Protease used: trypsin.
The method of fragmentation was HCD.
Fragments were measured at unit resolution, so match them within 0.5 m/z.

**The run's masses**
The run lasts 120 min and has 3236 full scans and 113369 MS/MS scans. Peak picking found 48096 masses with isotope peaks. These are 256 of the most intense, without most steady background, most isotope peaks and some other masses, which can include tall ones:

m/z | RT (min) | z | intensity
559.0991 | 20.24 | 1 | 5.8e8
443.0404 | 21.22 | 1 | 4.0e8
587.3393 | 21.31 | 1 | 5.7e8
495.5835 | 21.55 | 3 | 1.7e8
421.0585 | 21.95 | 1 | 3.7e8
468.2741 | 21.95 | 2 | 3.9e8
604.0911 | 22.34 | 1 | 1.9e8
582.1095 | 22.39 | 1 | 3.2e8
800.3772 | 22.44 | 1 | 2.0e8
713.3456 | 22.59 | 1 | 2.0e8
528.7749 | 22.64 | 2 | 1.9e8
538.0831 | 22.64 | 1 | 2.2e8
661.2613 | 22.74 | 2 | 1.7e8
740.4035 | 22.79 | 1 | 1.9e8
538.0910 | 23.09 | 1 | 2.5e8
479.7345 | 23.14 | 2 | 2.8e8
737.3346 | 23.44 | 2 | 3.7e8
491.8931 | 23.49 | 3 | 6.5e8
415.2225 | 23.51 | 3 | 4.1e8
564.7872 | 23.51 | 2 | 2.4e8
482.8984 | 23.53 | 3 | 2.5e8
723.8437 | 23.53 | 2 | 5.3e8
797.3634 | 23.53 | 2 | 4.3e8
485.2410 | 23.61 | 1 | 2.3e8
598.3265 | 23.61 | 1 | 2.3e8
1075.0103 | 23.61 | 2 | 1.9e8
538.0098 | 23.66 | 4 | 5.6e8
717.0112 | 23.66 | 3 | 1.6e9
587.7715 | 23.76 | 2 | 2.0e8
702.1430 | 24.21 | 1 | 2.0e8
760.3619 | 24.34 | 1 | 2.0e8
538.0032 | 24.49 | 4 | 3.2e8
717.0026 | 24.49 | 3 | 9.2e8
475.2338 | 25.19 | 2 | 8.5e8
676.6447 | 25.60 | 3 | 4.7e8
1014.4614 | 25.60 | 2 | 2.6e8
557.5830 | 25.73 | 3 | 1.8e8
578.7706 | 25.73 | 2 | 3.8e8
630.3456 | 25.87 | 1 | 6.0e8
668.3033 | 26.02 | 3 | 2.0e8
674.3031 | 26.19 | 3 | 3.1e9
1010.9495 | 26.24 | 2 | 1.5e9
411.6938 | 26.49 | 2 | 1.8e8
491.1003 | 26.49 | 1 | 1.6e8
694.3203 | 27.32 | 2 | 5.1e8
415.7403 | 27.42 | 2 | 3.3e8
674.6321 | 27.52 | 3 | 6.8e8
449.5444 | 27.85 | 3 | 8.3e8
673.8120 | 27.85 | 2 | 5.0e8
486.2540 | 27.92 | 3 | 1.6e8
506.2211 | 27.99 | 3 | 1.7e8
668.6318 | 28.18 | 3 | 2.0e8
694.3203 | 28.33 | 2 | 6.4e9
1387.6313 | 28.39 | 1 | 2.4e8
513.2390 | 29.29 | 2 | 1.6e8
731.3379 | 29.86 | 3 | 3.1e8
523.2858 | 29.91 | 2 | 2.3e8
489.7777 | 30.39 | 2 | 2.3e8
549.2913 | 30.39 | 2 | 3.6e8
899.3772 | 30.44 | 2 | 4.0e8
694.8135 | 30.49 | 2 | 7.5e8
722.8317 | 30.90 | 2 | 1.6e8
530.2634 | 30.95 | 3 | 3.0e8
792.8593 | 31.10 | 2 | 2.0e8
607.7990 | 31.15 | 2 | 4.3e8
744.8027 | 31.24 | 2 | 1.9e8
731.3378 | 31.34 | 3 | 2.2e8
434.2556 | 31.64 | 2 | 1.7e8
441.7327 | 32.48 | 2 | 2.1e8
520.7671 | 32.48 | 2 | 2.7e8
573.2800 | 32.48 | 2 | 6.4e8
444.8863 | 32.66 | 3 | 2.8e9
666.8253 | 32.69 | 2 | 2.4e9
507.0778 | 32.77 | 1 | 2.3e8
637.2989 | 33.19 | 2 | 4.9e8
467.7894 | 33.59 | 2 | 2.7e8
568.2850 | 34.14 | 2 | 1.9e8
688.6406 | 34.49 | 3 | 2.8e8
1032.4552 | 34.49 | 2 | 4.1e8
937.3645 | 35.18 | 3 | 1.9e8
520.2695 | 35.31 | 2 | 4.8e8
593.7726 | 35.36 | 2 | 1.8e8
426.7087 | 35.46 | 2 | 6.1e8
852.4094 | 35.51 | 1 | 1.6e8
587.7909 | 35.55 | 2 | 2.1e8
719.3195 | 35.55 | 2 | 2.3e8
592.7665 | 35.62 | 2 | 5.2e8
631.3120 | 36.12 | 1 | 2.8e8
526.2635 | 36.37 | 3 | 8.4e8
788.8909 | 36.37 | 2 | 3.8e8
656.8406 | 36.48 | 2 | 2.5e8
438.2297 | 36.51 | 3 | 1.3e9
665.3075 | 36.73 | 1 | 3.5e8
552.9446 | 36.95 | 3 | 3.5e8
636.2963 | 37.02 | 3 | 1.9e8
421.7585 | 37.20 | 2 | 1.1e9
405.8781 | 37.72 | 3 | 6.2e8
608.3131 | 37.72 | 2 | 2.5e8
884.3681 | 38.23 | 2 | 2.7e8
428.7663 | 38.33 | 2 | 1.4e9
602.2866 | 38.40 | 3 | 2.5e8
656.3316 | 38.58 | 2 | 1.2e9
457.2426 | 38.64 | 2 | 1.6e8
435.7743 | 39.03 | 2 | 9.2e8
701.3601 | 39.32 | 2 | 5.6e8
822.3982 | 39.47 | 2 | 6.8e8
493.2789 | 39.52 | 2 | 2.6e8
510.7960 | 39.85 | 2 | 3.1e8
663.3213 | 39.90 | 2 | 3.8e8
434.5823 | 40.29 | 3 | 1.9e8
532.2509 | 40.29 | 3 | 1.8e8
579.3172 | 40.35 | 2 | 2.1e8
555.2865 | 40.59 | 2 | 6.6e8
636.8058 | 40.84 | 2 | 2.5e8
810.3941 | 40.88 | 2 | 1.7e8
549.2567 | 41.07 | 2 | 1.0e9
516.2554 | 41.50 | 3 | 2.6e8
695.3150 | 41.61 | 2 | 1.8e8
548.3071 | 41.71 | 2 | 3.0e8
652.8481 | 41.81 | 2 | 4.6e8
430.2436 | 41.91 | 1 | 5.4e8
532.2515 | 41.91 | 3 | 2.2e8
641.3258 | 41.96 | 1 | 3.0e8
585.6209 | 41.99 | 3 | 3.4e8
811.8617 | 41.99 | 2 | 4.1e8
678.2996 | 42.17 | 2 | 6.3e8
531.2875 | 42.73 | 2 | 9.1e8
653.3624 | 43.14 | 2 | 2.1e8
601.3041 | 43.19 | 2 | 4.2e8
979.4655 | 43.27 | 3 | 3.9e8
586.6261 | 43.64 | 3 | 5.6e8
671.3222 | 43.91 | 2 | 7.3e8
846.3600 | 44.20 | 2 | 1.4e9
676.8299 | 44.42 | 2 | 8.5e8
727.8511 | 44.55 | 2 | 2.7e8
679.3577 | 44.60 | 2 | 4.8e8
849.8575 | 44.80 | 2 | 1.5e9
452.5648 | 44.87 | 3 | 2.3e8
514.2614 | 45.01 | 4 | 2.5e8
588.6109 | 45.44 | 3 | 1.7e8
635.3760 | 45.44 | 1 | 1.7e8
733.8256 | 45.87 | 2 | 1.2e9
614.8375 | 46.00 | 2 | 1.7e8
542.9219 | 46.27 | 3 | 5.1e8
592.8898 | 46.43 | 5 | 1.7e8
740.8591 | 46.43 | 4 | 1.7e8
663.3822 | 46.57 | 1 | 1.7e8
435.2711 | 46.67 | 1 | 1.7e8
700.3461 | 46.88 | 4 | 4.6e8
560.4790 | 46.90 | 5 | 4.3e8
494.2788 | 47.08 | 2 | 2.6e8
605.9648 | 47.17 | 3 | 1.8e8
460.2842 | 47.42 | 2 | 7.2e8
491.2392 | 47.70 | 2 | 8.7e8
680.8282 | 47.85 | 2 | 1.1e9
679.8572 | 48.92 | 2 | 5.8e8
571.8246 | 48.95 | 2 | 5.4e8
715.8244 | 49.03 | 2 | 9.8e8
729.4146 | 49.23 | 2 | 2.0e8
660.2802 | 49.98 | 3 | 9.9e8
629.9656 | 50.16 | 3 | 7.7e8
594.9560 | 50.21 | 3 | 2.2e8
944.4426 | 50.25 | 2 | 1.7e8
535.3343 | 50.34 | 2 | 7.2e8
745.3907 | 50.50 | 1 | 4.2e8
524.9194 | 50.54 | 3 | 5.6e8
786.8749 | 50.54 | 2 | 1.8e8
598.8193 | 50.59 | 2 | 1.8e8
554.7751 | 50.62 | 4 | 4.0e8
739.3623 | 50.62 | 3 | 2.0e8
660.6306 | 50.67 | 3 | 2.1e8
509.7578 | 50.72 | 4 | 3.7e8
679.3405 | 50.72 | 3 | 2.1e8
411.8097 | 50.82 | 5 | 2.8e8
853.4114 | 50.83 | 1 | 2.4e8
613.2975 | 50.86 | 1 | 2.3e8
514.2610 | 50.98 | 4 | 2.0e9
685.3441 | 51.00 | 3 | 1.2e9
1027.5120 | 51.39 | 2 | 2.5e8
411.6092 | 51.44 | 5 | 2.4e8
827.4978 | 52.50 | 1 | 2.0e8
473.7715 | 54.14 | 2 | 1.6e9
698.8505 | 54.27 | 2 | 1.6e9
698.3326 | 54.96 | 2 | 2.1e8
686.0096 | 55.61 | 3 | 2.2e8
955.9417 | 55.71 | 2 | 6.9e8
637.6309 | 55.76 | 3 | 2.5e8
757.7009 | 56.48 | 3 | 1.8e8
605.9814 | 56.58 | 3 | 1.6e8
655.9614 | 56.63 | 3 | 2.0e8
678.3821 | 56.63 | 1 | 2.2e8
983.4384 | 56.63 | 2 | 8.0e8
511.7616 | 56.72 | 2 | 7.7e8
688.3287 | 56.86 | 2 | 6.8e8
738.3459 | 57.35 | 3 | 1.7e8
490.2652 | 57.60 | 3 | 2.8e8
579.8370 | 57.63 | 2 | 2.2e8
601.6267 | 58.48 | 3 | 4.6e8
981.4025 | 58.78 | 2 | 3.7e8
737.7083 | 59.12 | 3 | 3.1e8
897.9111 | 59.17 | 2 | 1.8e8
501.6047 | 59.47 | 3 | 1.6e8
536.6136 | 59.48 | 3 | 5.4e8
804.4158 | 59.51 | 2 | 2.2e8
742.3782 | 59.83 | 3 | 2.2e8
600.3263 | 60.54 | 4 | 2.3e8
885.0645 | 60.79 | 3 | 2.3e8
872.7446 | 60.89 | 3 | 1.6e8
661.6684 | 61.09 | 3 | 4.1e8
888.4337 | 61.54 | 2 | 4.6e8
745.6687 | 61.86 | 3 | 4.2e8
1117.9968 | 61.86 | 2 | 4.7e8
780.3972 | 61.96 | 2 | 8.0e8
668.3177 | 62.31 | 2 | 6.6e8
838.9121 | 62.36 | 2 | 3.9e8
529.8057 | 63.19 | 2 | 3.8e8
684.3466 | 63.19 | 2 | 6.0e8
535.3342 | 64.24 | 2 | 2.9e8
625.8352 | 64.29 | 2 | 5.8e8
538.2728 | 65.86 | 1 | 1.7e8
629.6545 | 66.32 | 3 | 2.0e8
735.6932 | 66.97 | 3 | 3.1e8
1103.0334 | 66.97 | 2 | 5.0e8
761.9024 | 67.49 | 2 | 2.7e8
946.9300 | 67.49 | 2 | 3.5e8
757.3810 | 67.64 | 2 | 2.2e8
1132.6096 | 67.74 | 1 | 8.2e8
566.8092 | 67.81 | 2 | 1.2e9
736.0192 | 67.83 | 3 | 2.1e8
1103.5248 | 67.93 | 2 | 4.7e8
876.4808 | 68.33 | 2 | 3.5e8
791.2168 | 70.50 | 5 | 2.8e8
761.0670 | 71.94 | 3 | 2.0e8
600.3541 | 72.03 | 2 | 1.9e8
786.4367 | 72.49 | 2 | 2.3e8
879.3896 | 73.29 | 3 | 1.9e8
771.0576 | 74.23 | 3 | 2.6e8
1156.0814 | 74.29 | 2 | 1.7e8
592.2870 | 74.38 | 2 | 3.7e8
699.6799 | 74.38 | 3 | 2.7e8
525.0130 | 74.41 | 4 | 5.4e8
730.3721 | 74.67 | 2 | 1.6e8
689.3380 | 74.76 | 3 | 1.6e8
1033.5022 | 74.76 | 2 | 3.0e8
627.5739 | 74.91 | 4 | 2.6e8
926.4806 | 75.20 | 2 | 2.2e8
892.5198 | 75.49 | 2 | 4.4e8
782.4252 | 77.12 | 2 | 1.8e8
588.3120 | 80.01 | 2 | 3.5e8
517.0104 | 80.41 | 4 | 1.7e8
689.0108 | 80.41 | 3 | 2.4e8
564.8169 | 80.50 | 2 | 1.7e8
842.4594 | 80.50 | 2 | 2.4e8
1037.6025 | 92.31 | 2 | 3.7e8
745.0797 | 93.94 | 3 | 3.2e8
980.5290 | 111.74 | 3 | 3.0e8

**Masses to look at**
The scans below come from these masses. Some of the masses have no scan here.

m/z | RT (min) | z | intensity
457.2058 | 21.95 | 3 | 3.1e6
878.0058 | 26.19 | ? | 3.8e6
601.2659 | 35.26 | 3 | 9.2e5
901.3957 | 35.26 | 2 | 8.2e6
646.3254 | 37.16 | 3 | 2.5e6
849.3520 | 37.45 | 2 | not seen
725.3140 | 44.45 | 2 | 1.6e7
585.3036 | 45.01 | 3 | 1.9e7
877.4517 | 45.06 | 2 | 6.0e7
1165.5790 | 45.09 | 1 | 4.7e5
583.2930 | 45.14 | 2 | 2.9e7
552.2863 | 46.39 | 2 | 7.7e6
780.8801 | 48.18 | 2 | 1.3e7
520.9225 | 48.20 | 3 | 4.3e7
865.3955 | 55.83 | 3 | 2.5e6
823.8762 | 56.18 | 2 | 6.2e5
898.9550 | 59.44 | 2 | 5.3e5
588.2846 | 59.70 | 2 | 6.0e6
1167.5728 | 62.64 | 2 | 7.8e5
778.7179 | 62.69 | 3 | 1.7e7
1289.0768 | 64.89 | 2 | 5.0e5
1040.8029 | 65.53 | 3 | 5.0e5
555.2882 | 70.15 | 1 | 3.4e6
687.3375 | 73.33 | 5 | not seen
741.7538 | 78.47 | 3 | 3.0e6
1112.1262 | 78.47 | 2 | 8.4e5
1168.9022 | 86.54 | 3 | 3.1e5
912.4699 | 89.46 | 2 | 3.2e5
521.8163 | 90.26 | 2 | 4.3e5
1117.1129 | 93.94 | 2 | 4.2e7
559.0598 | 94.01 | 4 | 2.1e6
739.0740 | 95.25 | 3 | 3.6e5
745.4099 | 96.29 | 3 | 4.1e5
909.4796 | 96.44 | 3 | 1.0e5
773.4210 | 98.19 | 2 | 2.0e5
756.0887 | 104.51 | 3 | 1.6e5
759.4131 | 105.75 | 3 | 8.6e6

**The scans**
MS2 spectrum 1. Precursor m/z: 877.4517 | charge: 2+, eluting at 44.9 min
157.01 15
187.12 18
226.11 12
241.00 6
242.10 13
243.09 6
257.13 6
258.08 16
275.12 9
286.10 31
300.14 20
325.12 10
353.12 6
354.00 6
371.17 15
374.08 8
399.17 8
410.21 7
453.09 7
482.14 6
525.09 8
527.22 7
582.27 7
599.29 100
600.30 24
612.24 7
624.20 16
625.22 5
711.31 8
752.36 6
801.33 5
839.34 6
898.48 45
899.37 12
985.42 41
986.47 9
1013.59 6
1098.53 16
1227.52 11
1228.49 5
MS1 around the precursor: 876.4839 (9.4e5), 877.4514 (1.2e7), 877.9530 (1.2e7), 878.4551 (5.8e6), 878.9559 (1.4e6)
Proposed sequence: VGELQELSPSDPQVQK
Est. probability: 0.99
Assignments: b2 at 157.01, y2-18 at 257.13, a3 or y2-17 at 258.08, y2 at 275.12, b3 at 286.10, a4 at 371.17, y3 at 374.08, b4 at 399.17, b5 at 527.22, y5-17 at 582.27, y5 at 599.29, y5 M+1 at 600.30, b7-17 at 752.36, y7 at 801.33, b8-17 at 839.34, y8 at 898.48, y8 M+1 at 899.37, y9 at 985.42, y9 M+1 at 986.47, y10 at 1098.53, y11 at 1227.52, y11 M+1 at 1228.49

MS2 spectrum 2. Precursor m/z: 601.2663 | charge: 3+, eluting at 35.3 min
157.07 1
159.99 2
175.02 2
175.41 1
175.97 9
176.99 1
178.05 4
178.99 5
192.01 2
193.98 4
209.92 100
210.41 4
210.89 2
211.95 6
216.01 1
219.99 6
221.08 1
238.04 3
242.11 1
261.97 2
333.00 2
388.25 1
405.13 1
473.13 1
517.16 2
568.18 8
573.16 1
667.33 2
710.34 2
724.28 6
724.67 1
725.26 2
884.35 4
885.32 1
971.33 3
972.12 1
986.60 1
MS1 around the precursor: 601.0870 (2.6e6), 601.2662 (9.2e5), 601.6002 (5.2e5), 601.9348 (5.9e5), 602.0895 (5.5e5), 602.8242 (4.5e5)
Proposed sequence: TC[Carbamidomethyl]ALAEGQSC[Carbamidomethyl]GVYTER
Est. probability: 0.90
Assignments: b2 at 261.97, b5 at 517.16, y6 at 724.28, y7 at 884.35, y7 M+1 at 885.32, y8 at 971.33

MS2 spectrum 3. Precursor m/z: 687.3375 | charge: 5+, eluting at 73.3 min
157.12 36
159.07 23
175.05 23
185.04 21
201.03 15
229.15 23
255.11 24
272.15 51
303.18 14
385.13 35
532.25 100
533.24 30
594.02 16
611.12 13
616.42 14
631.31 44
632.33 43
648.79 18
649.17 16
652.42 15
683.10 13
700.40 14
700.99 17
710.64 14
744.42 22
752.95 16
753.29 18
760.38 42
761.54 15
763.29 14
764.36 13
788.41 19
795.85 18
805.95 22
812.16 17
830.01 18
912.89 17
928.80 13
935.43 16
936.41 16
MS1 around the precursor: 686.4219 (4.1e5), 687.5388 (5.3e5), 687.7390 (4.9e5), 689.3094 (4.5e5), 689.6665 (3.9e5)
Proposed sequence: no confident match

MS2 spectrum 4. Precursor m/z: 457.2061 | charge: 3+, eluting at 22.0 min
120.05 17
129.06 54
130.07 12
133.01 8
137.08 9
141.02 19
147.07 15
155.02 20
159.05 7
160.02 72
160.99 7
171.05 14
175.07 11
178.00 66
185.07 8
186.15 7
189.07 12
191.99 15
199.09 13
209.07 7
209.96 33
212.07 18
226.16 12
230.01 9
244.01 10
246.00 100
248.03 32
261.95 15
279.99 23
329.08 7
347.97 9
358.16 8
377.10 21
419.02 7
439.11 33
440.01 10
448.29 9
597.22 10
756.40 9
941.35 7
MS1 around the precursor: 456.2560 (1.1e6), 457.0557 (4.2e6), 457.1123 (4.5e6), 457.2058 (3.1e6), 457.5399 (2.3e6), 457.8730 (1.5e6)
Proposed sequence: unknown

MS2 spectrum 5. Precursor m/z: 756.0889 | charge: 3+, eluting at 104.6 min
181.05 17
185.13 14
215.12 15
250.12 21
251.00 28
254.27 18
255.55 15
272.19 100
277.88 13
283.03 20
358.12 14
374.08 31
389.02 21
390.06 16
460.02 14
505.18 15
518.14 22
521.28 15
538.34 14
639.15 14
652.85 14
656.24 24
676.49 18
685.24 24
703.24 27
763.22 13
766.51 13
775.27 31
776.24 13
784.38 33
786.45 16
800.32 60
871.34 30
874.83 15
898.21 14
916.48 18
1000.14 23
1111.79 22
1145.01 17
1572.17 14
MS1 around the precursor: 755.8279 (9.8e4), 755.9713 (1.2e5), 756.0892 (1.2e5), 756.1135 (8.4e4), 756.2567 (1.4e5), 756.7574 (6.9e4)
Proposed sequence: [Carbamyl]-VLSSLQTIQGLLVAPGGAGSQAR
Est. probability: 0.35
Assignments: b5^2 at 272.19, y3 at 374.08, y5 at 518.14, y8-18 at 685.24, y8 at 703.24, y9 at 800.32, y10 at 871.34, b18^2 at 874.83

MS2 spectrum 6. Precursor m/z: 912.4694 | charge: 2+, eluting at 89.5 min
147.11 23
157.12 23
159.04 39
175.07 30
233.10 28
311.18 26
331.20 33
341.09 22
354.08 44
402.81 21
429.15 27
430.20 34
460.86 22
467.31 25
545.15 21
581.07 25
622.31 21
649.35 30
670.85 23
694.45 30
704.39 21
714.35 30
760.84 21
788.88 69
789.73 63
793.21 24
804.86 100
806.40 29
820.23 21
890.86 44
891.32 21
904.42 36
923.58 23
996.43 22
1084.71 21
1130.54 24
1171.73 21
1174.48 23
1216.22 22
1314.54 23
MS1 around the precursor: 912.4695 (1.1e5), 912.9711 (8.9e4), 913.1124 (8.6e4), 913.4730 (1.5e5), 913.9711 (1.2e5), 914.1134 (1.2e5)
Proposed sequence: [Carbamyl]-YFLNLVLVDEEDRR
Est. probability: 0.85
Assignments: y1-18 at 157.12, y1 at 175.07, y2 at 331.20, b2 at 354.08, y3-17 at 429.15, b3 at 467.31, b4 at 581.07, y10^2 at 622.31, b5 at 694.45, y5 at 704.39, b6 at 793.21, precursor-17^2 at 904.42, y9 at 1130.54

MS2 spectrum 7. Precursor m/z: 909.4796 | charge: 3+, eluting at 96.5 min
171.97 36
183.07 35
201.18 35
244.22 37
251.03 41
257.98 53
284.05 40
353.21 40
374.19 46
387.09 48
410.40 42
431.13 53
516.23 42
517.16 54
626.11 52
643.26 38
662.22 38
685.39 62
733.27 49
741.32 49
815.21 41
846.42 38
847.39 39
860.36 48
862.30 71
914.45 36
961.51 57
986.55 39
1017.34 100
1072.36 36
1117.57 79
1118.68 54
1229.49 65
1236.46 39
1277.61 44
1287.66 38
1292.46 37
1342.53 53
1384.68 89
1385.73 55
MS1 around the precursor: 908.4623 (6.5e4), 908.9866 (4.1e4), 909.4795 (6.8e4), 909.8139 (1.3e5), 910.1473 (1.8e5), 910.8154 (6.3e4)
Proposed sequence: LEETYHMLLVLPGLGVVEAFQPDR
Est. probability: 0.90
Assignments: y3 at 387.09, y5 at 662.22, y6 at 733.27, y7 at 862.30, y8 at 961.51, b8 at 1017.34, y10 at 1117.57, y10 M+1 at 1118.68, b10 at 1229.49, y12 at 1287.66, b11 at 1342.53, y13 at 1384.68, y13 M+1 at 1385.73

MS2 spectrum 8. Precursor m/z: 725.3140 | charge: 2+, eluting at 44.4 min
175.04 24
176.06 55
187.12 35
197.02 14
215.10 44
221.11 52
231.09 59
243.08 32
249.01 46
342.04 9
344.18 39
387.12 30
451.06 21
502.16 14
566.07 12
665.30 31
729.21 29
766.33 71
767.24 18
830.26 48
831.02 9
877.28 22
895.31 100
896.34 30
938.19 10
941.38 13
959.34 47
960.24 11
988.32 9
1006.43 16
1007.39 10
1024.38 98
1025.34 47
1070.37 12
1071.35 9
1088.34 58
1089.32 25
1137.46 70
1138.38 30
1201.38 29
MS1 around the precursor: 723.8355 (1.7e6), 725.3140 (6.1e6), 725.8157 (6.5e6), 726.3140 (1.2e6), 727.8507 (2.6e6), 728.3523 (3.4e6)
Proposed sequence: FTLEETYDM[Oxidation]ER
Est. probability: 0.99
Assignments: y1 at 175.04, a2 at 221.11, b2-18 at 231.09, b2 at 249.01, b3-18 at 344.18, y3 at 451.06, y4 at 566.07, y5 at 729.21, y6 at 830.26, y7-18 at 941.38, y7 at 959.34, y7 M+1 at 960.24, y8-18 at 1070.37, y8 at 1088.34, y8 M+1 at 1089.32, y9 at 1201.38

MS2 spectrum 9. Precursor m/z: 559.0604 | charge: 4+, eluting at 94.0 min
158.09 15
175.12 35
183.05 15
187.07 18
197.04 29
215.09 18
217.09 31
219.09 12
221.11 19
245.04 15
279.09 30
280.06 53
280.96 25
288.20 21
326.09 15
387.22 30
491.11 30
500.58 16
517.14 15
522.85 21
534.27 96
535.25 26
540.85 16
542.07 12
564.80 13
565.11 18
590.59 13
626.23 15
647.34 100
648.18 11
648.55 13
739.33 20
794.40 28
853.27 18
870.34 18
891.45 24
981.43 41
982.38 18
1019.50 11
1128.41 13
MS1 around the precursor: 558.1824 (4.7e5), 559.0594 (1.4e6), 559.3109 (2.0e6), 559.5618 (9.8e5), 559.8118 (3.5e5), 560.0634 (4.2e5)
Proposed sequence: LTFPLDYHLNQPFIFVLR
Est. probability: 0.80
Other candidates: LTFPLDYHLNQPFLFVLR (prob. 0.15)
The I/L forms fit the peaks equally well.
Assignments, taking the likeliest candidate: y1-17 at 158.09, y1 at 175.12, a2 at 187.07, b2-18 at 197.04, b2 at 215.09, y2 at 288.20, y3 at 387.22, y4 at 534.27, y4 M+1 at 535.25, y5 at 647.34, y5 M+1 at 648.18, y6 at 794.40, y7 at 891.45, y8 at 1019.50

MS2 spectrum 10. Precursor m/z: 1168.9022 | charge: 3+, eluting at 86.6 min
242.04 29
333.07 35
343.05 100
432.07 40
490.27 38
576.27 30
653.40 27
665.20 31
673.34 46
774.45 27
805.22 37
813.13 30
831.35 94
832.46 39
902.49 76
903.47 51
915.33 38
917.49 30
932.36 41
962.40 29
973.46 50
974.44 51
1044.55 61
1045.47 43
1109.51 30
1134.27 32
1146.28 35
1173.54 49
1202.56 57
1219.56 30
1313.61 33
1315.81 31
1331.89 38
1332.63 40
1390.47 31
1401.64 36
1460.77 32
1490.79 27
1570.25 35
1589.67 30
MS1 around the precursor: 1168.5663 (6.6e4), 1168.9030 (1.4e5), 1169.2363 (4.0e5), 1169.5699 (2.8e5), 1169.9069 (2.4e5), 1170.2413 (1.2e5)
Proposed sequence: NDLFLSEVFHQASVDVNEEGTEAAAGTGAIVTGR
Est. probability: 0.90
Assignments: y3 at 333.07, b3 at 343.05, y4 at 432.07, b4 at 490.27, y7 at 673.34, y8 at 774.45, y9 at 831.35, y9 M+1 at 832.46, y10 at 902.49, y10 M+1 at 903.47, y29-18^3 at 962.40, y11 at 973.46, y12 at 1044.55, y12 M+1 at 1045.47, y13 at 1173.54, b10 at 1202.56, y15 at 1331.89, b12 at 1401.64, y16 at 1460.77, y17 at 1589.67

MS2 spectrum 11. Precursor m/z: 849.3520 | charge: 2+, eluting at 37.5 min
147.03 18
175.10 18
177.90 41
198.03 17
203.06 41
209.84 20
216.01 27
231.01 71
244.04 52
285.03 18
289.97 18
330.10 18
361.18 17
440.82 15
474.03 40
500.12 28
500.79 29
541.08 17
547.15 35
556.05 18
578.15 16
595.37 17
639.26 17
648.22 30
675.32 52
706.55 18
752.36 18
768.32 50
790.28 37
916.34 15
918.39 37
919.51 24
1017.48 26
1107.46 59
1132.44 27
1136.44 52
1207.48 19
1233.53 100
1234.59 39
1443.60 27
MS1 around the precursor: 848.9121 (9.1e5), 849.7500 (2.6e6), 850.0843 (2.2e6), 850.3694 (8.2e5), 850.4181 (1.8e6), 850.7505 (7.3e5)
Proposed sequence: [Carbamyl]-MDDSVGC[Carbamidomethyl]LETAEEAK
Est. probability: 0.40
Assignments: y1 or a1 at 147.03, b1 at 175.10, b2 at 289.97, y3-17 at 330.10, b4-18 at 474.03, y5 at 547.15, b6 or y6 at 648.22, b7-18 at 790.28, y10 at 1107.46

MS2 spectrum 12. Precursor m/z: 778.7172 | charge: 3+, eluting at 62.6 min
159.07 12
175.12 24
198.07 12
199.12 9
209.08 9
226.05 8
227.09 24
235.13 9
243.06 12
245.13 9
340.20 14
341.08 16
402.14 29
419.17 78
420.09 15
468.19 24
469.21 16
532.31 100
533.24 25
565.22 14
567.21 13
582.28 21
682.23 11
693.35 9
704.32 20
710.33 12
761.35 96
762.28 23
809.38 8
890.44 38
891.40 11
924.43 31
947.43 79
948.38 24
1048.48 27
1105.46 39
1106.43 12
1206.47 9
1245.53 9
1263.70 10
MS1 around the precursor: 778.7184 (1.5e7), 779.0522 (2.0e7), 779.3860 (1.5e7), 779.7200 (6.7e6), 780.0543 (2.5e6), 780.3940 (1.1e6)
Proposed sequence: KNPELQVDFGTGTGEGGDIPFR
Est. probability: 0.99
Assignments: y1 at 175.12, b2-17 at 226.05, b4^2 at 235.13, b2 at 243.06, b3 at 340.20, y3-17 at 402.14, y3 at 419.17, y3 M+1 at 420.09, y4 at 532.31, y4 M+1 at 533.24, b10^2 or b5-17 at 565.22, b5 at 582.28, b6-17 at 693.35, y6 at 704.32, b6 at 710.33, y7 at 761.35, y7 M+1 at 762.28, b7 at 809.38, y8 at 890.44, y8 M+1 at 891.40, b8 at 924.43, y9 at 947.43, y9 M+1 at 948.38, y10 at 1048.48, y11 at 1105.46, y11 M+1 at 1106.43, y12 at 1206.47, y13-18 at 1245.53, y13 at 1263.70

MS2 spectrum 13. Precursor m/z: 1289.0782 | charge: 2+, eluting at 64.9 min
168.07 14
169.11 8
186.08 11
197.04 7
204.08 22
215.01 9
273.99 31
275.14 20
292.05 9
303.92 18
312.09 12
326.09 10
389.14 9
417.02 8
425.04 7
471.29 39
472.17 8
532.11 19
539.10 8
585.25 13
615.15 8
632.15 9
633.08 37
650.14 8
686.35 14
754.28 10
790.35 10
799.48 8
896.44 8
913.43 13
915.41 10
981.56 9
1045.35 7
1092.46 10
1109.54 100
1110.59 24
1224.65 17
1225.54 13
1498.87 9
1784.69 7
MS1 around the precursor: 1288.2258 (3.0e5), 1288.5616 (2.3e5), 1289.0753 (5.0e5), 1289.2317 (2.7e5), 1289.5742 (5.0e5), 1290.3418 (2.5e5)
Proposed sequence: C[Pyro-carbamidomethyl]C[Carbamidomethyl]LDTC[Carbamidomethyl]GTEC[Carbamidomethyl]LDPVNITNPVKK
Est. probability: 0.90
Assignments: y2 at 275.14, b2 at 303.92, a3 at 389.14, b3 at 417.02, y4 at 471.29, y4 M+1 at 472.17, b4 at 532.11, y5 at 585.25, b5-18 at 615.15, b5 at 633.08, y6 at 686.35, y7 at 799.48, y8-17 at 896.44, y8 at 913.43, y10-17 at 1092.46, y10 at 1109.54, y10 M+1 at 1110.59, y11 at 1224.65, y11 M+1 at 1225.54, y16 at 1784.69

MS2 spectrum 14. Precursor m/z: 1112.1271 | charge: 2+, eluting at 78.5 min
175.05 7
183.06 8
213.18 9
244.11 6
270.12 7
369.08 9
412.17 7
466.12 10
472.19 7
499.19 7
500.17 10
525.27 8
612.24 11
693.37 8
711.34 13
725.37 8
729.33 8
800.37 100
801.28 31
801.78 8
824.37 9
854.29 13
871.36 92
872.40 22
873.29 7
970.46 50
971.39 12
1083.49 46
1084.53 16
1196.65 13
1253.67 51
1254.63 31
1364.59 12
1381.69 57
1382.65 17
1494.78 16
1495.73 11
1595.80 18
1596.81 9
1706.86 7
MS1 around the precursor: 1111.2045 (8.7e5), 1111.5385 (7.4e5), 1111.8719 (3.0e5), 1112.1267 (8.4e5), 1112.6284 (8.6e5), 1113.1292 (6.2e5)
Proposed sequence: VLSSLQTIQGLLVAPGGAGSQAR
Est. probability: 0.99
Assignments: y1 at 175.05, b2 at 213.18, b4-18 at 369.08, a5 at 472.19, b5 or y5-18 at 500.17, b7-18 at 711.34, b7 at 729.33, y9 at 800.37, y9 M+1 at 801.28, b8-18 at 824.37, y10-17 at 854.29, y10 at 871.36, y10 M+1 at 872.40, y11 or b9 at 970.46, y12 at 1083.49, y12 M+1 at 1084.53, y13 at 1196.65, y14 at 1253.67, y14 M+1 at 1254.63, y15-17 at 1364.59, y15 at 1381.69, y15 M+1 at 1382.65, y16 at 1494.78, y16 M+1 at 1495.73, y17 at 1595.80, y17 M+1 at 1596.81, y18-17 at 1706.86

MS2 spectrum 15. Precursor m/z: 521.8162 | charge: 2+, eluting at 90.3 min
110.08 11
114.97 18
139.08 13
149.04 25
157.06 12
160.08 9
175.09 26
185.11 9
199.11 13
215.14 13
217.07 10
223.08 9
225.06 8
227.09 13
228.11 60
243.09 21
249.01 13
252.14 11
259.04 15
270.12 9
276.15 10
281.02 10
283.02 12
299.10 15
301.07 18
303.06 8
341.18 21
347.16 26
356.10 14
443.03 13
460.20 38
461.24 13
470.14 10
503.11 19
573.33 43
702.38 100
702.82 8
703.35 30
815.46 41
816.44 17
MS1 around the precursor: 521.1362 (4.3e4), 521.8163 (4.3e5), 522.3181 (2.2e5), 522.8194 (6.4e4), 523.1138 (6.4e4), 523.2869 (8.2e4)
Proposed sequence: [Carbamyl]-ALIEILATR
Est. probability: 0.85
Assignments: b1 at 114.97, y1-18 at 157.06, y1 at 175.09, b2 at 228.11, y2 at 276.15, b3 at 341.18, y3 at 347.16, y4 at 460.20, y4 M+1 at 461.24, b4 at 470.14, y5 at 573.33, y6 at 702.38, y7 at 815.46, y7 M+1 at 816.44

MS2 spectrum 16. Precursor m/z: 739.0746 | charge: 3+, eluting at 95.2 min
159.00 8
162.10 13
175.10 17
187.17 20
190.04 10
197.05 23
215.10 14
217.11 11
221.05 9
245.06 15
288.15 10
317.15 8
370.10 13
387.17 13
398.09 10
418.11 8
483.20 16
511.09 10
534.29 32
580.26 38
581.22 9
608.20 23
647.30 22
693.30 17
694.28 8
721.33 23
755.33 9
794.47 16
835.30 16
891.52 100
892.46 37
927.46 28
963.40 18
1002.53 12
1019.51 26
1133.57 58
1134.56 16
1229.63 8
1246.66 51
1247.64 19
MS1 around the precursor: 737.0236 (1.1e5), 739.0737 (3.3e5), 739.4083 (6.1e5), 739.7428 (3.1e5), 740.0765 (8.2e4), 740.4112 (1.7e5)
Proposed sequence: LTFPLD[Dehydrated]YHLNQPFIFVLR
Est. probability: 0.70
Other candidates: LTFPLD[Dehydrated]YHLNQPFLFVLR (prob. 0.15)
The I/L forms fit the peaks equally well.
Assignments, taking the likeliest candidate: y1 at 175.10, a2 at 187.17, b2-18 at 197.05, b2 at 215.10, y2 at 288.15, y3-17 at 370.10, y3 at 387.17, y4 at 534.29, y5 at 647.30, y6 at 794.47, y7 at 891.52, y7 M+1 at 892.46, y15^2 at 927.46, y8-17 at 1002.53, y8 at 1019.51, y9 at 1133.57, y9 M+1 at 1134.56, y10-17 at 1229.63, y10 at 1246.66, y10 M+1 at 1247.64

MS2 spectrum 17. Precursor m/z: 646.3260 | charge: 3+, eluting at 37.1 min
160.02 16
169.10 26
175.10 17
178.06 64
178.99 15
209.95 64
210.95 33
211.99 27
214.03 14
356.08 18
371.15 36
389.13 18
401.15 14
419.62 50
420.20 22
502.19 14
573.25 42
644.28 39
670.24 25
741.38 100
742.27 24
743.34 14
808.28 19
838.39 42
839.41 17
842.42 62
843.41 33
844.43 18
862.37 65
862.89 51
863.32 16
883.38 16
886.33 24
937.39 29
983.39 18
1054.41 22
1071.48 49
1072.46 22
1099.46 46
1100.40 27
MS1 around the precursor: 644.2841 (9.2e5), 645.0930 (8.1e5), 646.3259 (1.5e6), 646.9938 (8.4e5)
Proposed sequence: VNPFRPGDSEPPAAAGAQR
Est. probability: 0.99
Assignments: y1 at 175.10, b2 at 214.03, b6^2 or y3-18 at 356.08, y8^2 at 371.15, y9^2 at 419.62, y5 at 502.19, y6 at 573.25, y7 at 644.28, y8 at 741.38, y8 M+1 at 742.27, y9 at 838.39, y9 M+1 at 839.41, y17^2 at 862.37, b8 at 883.38, y11 at 1054.41, b10 at 1099.46, b10 M+1 at 1100.40

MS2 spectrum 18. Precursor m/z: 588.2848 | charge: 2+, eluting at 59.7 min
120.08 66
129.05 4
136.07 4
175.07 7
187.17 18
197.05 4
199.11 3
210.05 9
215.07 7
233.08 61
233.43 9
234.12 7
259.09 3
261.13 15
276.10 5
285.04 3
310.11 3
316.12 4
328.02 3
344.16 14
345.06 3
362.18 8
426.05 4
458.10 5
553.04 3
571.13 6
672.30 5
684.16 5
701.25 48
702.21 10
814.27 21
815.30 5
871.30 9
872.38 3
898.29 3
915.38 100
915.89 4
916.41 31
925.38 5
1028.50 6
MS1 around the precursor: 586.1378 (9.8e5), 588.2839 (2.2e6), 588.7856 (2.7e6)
Proposed sequence: M[Oxidation]ITESTHVEI
Est. probability: 0.50
Assignments: a1 at 120.08, a2 at 233.08, y2 or b2 at 261.13, b3-18 at 344.16, b3 at 362.18, y7 at 814.27, y7 M+1 at 815.30, y8 at 915.38, y9 at 1028.50

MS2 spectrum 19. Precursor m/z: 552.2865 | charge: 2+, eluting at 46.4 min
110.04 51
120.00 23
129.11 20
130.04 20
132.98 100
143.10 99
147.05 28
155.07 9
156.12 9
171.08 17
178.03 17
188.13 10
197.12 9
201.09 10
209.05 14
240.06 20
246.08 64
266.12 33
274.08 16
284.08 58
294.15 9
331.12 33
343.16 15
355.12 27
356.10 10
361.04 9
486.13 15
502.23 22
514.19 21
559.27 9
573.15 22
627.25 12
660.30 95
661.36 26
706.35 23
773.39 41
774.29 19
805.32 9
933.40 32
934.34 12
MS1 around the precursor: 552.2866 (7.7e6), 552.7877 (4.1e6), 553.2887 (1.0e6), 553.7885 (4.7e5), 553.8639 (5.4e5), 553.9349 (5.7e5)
Proposed sequence: GLC[Carbamidomethyl]LSAFAHK
Est. probability: 0.99
Assignments: imm H at 110.04, imm F at 120.00, y1-18 at 129.11, y1-17 at 130.04, a2 at 143.10, y1 at 147.05, b2 at 171.08, y2-18 at 266.12, y2 at 284.08, b3 at 331.12, y3 at 355.12, y4 at 502.23, y5 at 573.15, y6 at 660.30, y6 M+1 at 661.36, y7 at 773.39, y7 M+1 at 774.29, y8 at 933.40, y8 M+1 at 934.34

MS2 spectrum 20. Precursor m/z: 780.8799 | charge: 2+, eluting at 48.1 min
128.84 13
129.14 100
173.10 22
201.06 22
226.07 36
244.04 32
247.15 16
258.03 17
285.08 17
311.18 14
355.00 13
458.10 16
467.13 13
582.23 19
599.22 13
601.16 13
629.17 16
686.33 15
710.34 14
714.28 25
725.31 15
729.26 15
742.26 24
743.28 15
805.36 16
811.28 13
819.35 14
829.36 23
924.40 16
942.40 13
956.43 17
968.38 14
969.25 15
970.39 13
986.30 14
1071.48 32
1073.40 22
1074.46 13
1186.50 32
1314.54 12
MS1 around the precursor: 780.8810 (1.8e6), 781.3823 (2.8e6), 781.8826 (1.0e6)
Proposed sequence: LSQEFHSLEDKLD
Est. probability: 0.99
Assignments: a2 at 173.10, b2 at 201.06, y2 at 247.15, b3-18 at 311.18, b4 at 458.10, y5-18 at 601.16, b6-17 at 725.31, b6 at 742.26, b6 M+1 at 743.28, b7-18 at 811.28, y7 at 819.35, b7 at 829.36, b8-18 at 924.40, b8 at 942.40, y8 at 956.43, b9 at 1071.48, b10 at 1186.50, b11 at 1314.54

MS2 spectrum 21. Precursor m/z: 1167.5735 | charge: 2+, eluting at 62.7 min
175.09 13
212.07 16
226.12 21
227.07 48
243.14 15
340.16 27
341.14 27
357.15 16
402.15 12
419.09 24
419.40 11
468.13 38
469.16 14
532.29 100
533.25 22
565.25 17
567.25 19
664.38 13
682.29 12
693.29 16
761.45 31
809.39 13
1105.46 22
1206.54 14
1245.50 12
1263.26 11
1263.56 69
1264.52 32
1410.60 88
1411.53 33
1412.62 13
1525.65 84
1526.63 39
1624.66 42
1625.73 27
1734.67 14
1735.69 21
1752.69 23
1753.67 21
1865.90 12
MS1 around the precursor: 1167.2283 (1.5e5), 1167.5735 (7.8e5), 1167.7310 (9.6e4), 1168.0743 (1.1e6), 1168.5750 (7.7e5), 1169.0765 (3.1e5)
The same neutral mass as scan 12, at another charge and at about the same time. Shared peaks include scan 12's b7, y1, y3, y4, y7, y11, y12 and y13.
Proposed sequence: KNPELQVDFGTGTGEGGDIPFR
Est. probability: 0.99
Assignments: y1 at 175.09, b2-17 at 226.12, b2 at 243.14, b3 at 340.16, y3-17 at 402.15, y3 at 419.09, b4 at 469.16, y4 at 532.29, y4 M+1 at 533.25, b5-17 at 565.25, a6 at 682.29, b6-17 at 693.29, y7 at 761.45, b7 at 809.39, y11 at 1105.46, y12 at 1206.54, y13-18 at 1245.50, y13 at 1263.56, y13 M+1 at 1264.52, y14 at 1410.60, y14 M+1 at 1411.53, y15 at 1525.65, y15 M+1 at 1526.63, y16 at 1624.66, y16 M+1 at 1625.73, y17-18 at 1734.67, y17-17 at 1735.69, y17 at 1752.69, y17 M+1 at 1753.67, y18 at 1865.90

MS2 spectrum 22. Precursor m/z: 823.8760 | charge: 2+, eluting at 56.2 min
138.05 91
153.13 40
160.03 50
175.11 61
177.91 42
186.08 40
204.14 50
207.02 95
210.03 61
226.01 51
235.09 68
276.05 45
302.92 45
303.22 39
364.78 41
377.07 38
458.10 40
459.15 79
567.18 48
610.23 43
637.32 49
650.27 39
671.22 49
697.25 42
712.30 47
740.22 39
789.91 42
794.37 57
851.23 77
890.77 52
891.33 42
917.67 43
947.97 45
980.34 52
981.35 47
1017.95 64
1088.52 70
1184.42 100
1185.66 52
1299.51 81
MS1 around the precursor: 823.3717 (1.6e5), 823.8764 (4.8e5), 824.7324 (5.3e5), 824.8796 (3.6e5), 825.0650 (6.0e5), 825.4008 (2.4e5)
Proposed sequence: SFIDGFEGPSGYSQR
Est. probability: 0.99
Assignments: y1 at 175.11, a2 at 207.02, b2 at 235.09, y2 at 302.92, y5 at 610.23, y12^2 at 650.27, y6 at 697.25, y7 at 794.37, y8 at 851.23, y9 at 980.34, y11 at 1184.42, y12 at 1299.51

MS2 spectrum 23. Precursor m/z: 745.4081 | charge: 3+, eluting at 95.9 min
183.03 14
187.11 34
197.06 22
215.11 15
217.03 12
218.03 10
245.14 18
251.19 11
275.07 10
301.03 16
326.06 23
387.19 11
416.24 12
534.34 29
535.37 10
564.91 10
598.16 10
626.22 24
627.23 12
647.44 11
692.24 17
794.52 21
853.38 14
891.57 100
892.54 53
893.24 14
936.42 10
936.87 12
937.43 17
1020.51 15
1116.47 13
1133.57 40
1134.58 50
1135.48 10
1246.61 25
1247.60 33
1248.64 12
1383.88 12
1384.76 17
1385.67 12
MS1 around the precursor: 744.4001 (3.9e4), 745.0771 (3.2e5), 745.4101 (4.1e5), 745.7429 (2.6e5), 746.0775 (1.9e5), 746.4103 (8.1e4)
Proposed sequence: LTFPLDYHLNQPFIFVLR as its M+1 isotope
Est. probability: 0.55
Other candidates: LTFPLDYHLNQ[Deamidated]PFIFVLR (prob. 0.20); LTFPLDYHLN[Deamidated]QPFIFVLR (prob. 0.05)
Assignments, taking the likeliest candidate: a2 at 187.11, b2-18 at 197.06, b2 at 215.11, y3 at 387.19, y4 at 534.34, y4 M+1 at 535.37, y5 at 647.44, y11^2 at 692.24, y6 at 794.52, y7 at 891.57, y7 M+1 at 892.54, y15^2 at 936.87, y9 at 1133.57, y10 at 1246.61, y11 at 1383.88

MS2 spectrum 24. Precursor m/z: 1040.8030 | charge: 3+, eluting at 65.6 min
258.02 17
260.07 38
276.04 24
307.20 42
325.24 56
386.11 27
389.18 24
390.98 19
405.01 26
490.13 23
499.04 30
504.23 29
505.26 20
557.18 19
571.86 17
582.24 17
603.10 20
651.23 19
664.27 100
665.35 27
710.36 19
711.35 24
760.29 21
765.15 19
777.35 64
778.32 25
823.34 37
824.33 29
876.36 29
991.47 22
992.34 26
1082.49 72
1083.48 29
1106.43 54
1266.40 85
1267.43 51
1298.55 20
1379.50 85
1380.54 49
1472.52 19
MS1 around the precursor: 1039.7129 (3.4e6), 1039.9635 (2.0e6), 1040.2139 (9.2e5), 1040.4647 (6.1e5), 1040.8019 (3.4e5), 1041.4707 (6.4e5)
Proposed sequence: KPVPC[Carbamidomethyl]QIC[Carbamidomethyl]VC[Carbamidomethyl]DNGNVLC[Carbamidomethyl]DDVIC[Carbamidomethyl]DELK
Est. probability: 0.99
Assignments: y2 at 260.07, b3-18 at 307.20, b3 at 325.24, y3 at 389.18, y4 at 504.23, b5 at 582.24, y5 at 664.27, y5 M+1 at 665.35, b6 at 710.36, y6-17 at 760.29, b13^2 at 765.15, y6 at 777.35, y6 M+1 at 778.32, b7 at 823.34, y7 at 876.36, y8 at 991.47, b9 at 1082.49, b9 M+1 at 1083.48, y9 at 1106.43, y10 at 1266.40, y10 M+1 at 1267.43, y11 at 1379.50, y11 M+1 at 1380.54

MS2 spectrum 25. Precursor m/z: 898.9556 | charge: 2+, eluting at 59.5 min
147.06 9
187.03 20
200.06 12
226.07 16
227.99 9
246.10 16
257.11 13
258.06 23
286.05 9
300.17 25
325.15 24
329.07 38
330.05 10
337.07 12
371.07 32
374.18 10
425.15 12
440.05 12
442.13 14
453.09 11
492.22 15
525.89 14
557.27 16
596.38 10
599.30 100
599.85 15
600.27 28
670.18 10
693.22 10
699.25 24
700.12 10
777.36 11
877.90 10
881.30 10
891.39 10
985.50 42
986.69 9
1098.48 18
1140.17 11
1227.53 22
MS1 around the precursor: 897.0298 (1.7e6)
Compared with scan 1, this peptide measures about 43.01 Da heavier. Recurring here: scan 1's y3, y5, y9, y10 and y11. Shifted by that mass: scan 1's b2 to 200.06, b3 to 329.07, b4 to 442.13.
Proposed sequence: [Carbamyl]-VGELQELSPSDPQVQK
Est. probability: 0.85
Assignments: y1 at 147.06, b2 at 200.06, y2-18 at 257.11, y2-17 at 258.06, b3 at 329.07, y3 at 374.18, b4-17 at 425.15, b4 at 442.13, y5 at 599.30, b6 at 699.25, b6 M+1 at 700.12, b8-18 or y8-17 at 881.30, y9 at 985.50, y9 M+1 at 986.69, y10 at 1098.48, y11 at 1227.53

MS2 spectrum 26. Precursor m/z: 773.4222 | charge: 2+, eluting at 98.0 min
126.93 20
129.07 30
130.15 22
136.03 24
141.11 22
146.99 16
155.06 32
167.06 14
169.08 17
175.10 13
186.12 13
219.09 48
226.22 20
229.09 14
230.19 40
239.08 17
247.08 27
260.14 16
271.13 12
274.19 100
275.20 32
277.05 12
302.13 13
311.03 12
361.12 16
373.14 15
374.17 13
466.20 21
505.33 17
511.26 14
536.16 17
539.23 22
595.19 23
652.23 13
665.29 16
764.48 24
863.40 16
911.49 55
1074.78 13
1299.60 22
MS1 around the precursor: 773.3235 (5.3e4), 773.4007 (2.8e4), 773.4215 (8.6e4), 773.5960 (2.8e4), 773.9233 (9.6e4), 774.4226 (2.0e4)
Proposed sequence: VFGPAYFVEYLIK
Est. probability: 0.99
Assignments: y1-18 at 129.07, imm Y at 136.03, y1 at 146.99, a2 at 219.09, b2-18 at 229.09, b2 at 247.08, y2 at 260.14, y3 or a4 at 373.14, y4 at 536.16, y5 at 665.29, b8-18 at 863.40, y7 at 911.49, y11 at 1299.60

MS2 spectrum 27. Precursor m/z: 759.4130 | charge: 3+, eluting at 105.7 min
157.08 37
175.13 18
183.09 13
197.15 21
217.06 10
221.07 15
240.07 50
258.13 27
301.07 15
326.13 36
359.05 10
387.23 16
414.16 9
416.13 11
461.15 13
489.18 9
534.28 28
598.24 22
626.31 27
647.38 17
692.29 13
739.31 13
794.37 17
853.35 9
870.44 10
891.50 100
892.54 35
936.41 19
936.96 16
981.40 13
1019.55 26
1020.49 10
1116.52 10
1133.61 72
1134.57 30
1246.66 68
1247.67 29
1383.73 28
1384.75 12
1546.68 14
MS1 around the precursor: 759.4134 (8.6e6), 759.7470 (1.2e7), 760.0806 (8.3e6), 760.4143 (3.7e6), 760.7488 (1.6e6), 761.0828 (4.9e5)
Proposed sequence: [Carbamyl]-LTFPLDYHLNQPFIFVLR
Est. probability: 0.75
Other candidates: [Carbamyl]-LTFPLDYHLNQPFLFVLR (prob. 0.15)
The I/L forms fit the peaks equally well.
Assignments, taking the likeliest candidate: b1 at 157.08, y1 at 175.13, b2-18 at 240.07, b2 at 258.13, y3 at 387.23, y4 at 534.28, b5-17 at 598.24, y5 at 647.38, y11^2 at 692.29, y6 at 794.37, y7 at 891.50, y7 M+1 at 892.54, y15^2 or b15-18^2 at 936.41, y8 at 1019.55, y8 M+1 at 1020.49, y9 at 1133.61, y9 M+1 at 1134.57, y10 at 1246.66, y10 M+1 at 1247.67, y11 at 1383.73, y11 M+1 at 1384.75, y12 at 1546.68

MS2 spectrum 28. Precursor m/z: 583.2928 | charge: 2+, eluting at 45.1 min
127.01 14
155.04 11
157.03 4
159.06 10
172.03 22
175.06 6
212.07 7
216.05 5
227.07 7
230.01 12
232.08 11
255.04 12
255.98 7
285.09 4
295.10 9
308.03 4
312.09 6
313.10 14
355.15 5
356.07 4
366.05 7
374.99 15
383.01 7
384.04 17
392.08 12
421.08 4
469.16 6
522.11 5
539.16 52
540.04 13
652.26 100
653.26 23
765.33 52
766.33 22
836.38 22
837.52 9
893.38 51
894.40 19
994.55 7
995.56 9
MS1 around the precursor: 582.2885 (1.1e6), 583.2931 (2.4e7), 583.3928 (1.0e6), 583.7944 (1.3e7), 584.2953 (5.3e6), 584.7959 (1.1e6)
Proposed sequence: GNTGAILFC[Carbamidomethyl]GR
Est. probability: 0.99
Assignments: b2-17 at 155.04, y1-18 at 157.03, b2 at 172.03, y1 at 175.06, y2 at 232.08, b3-18 at 255.04, b4-18 at 312.09, b4-17 at 313.10, y3-17 at 374.99, b5-17 at 384.04, y3 at 392.08, y4-17 at 522.11, y4 at 539.16, y4 M+1 at 540.04, y5 at 652.26, y5 M+1 at 653.26, y6 at 765.33, y6 M+1 at 766.33, y7 at 836.38, y7 M+1 at 837.52, y8 at 893.38, y8 M+1 at 894.40, y9 at 994.55

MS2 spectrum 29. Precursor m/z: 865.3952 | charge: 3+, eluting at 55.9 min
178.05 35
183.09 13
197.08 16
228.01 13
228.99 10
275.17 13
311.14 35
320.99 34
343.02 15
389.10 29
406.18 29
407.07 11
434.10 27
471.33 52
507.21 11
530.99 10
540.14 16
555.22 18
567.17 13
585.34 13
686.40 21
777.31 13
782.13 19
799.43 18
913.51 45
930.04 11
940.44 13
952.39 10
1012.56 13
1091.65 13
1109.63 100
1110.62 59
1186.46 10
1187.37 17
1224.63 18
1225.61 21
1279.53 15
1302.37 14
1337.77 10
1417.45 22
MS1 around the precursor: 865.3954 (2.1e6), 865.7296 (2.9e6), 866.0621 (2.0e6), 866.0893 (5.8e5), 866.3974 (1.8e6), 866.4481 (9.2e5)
Relative to scan 13, the neutral mass is about 17.02 Da heavier. Recurring here: that scan's y2, y4, y5, y6, y7, y8 and y10. Moved by the same mass: that scan's b2 to 320.99, b3 to 434.10.
Proposed sequence: C[Carbamidomethyl]C[Carbamidomethyl]LDTC[Carbamidomethyl]GTEC[Carbamidomethyl]LDPVNITNPVKK
Est. probability: 0.99
Assignments: y2 at 275.17, b2 at 320.99, a3 at 406.18, b3 at 434.10, y4 at 471.33, y10^2 at 555.22, y5 at 585.34, y6 at 686.40, y7 at 799.43, y8 at 913.51, y9 at 1012.56, y10-18 at 1091.65, y10 at 1109.63, y10 M+1 at 1110.62, y11 or b21^2 at 1224.63, y12 at 1337.77

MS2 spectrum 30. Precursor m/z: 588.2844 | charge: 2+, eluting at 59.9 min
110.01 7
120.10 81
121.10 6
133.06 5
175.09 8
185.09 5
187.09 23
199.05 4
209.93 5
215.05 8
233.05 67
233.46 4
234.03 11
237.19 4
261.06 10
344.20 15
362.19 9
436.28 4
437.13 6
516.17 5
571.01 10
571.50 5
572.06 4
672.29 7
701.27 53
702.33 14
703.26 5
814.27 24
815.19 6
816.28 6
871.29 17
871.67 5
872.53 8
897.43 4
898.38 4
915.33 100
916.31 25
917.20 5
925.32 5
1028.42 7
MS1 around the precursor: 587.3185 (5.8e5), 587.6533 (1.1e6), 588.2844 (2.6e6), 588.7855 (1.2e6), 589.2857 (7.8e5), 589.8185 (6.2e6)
Proposed sequence: M[Oxidation]ITESTHVEI
Est. probability: 0.99
Assignments: imm H at 110.01, a1 at 120.10, a2 at 233.05, b2 or y2 at 261.06, b3-18 at 344.20, b3 at 362.19, y7 at 814.27, y7 M+1 at 815.19, b7 at 816.28, y8 at 915.33, y8 M+1 at 916.31, y9 at 1028.42

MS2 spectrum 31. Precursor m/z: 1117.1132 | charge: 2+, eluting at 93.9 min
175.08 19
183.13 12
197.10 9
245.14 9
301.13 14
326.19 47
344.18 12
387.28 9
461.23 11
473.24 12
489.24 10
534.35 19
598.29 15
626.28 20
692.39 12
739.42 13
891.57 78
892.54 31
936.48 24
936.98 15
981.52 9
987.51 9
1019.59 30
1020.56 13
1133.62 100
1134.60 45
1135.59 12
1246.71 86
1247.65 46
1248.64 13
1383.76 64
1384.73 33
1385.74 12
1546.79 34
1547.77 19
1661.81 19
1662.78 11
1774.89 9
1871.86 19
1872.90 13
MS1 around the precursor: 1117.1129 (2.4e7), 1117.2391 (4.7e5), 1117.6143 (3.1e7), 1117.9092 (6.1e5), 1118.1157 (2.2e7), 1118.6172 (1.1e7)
Proposed sequence: LTFPLDYHLNQPFIFVLR
Est. probability: 0.80
Other candidates: LTFPLDYHLNQPFLFVLR (prob. 0.15)
The I/L forms fit the peaks equally well.
Assignments, taking the likeliest candidate: y1 at 175.08, b2-18 at 197.10, b3-18 at 344.18, y3 at 387.28, y4 at 534.35, y11^2 at 692.39, y7 at 891.57, y7 M+1 at 892.54, y15^2 at 936.48, b8 at 987.51, y8 at 1019.59, y8 M+1 at 1020.56, y9 at 1133.62, y9 M+1 at 1134.60, y10 at 1246.71, y10 M+1 at 1247.65, y11 at 1383.76, y11 M+1 at 1384.73, y12 at 1546.79, y12 M+1 at 1547.77, y13 at 1661.81, y13 M+1 at 1662.78, y14 at 1774.89, y15 at 1871.86, y15 M+1 at 1872.90

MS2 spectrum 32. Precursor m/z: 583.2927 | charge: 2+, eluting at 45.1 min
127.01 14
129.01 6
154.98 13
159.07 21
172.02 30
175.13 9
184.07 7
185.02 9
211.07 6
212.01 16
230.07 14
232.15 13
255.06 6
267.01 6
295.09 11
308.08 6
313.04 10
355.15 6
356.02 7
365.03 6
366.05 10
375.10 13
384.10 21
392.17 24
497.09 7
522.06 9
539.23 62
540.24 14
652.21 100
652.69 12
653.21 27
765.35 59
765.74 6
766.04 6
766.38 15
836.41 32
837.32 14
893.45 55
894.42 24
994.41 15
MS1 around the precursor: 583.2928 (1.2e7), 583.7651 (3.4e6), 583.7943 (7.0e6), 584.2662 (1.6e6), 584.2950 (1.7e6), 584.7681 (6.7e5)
The same precursor as scan 28 and at about the same time. The peaks in common include scan 28's y2, y3, y4, y5, y6, y7, y8 and y9.
Proposed sequence: GNTGAILFC[Carbamidomethyl]GR
Est. probability: 0.99
Assignments: b2-17 at 154.98, b2 at 172.02, y1 at 175.13, y2 at 232.15, b3-18 at 255.06, b4-17 at 313.04, y3-17 at 375.10, b5-17 at 384.10, y3 at 392.17, b6-17 at 497.09, y4 at 539.23, y4 M+1 at 540.24, y5 at 652.21, y6 at 765.35, y7 at 836.41, y7 M+1 at 837.32, y8 at 893.45, y8 M+1 at 894.42, y9 at 994.41

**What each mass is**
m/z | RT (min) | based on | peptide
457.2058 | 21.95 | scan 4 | unlabelled
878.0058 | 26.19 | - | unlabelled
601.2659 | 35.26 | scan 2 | TC[Carbamidomethyl]ALAEGQSC[Carbamidomethyl]GVYTER
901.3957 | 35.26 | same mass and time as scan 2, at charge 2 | TC[Carbamidomethyl]ALAEGQSC[Carbamidomethyl]GVYTER
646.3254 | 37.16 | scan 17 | VNPFRPGDSEPPAAAGAQR
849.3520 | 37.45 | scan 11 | [Carbamyl]-MDDSVGC[Carbamidomethyl]LETAEEAK (only a guess)
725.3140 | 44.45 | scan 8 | FTLEETYDM[Oxidation]ER
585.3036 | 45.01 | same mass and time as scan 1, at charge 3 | VGELQELSPSDPQVQK
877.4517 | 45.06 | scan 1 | VGELQELSPSDPQVQK
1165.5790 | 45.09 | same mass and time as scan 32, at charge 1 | GNTGAILFC[Carbamidomethyl]GR
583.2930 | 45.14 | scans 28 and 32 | GNTGAILFC[Carbamidomethyl]GR
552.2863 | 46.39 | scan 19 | GLC[Carbamidomethyl]LSAFAHK
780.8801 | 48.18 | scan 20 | LSQEFHSLEDKLD
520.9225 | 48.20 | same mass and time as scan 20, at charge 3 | LSQEFHSLEDKLD
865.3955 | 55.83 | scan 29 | C[Carbamidomethyl]C[Carbamidomethyl]LDTC[Carbamidomethyl]GTEC[Carbamidomethyl]LDPVNITNPVKK
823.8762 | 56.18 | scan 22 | SFIDGFEGPSGYSQR
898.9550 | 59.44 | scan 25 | [Carbamyl]-VGELQELSPSDPQVQK
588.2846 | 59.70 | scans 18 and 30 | M[Oxidation]ITESTHVEI
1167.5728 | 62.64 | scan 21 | KNPELQVDFGTGTGEGGDIPFR
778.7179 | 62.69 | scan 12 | KNPELQVDFGTGTGEGGDIPFR
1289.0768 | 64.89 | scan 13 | C[Pyro-carbamidomethyl]C[Carbamidomethyl]LDTC[Carbamidomethyl]GTEC[Carbamidomethyl]LDPVNITNPVKK
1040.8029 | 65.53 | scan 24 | KPVPC[Carbamidomethyl]QIC[Carbamidomethyl]VC[Carbamidomethyl]DNGNVLC[Carbamidomethyl]DDVIC[Carbamidomethyl]DELK
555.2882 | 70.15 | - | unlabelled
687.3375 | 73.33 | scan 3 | unlabelled
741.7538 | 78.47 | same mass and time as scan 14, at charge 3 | VLSSLQTIQGLLVAPGGAGSQAR
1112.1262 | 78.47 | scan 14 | VLSSLQTIQGLLVAPGGAGSQAR
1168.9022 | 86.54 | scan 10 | NDLFLSEVFHQASVDVNEEGTEAAAGTGAIVTGR
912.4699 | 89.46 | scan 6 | [Carbamyl]-YFLNLVLVDEEDRR
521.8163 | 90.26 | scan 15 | [Carbamyl]-ALIEILATR
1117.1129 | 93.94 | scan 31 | LTFPLDYHLNQPFIFVLR (I or L uncertain)
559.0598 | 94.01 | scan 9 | LTFPLDYHLNQPFIFVLR (I or L uncertain)
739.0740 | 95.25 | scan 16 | LTFPLD[Dehydrated]YHLNQPFIFVLR (uncertain)
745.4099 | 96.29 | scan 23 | LTFPLDYHLNQPFIFVLR as its M+1 isotope (modification uncertain)
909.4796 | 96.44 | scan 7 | LEETYHMLLVLPGLGVVEAFQPDR
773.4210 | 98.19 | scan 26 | VFGPAYFVEYLIK
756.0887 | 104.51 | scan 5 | [Carbamyl]-VLSSLQTIQGLLVAPGGAGSQAR (only a guess)
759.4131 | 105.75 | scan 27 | [Carbamyl]-LTFPLDYHLNQPFIFVLR (I or L uncertain)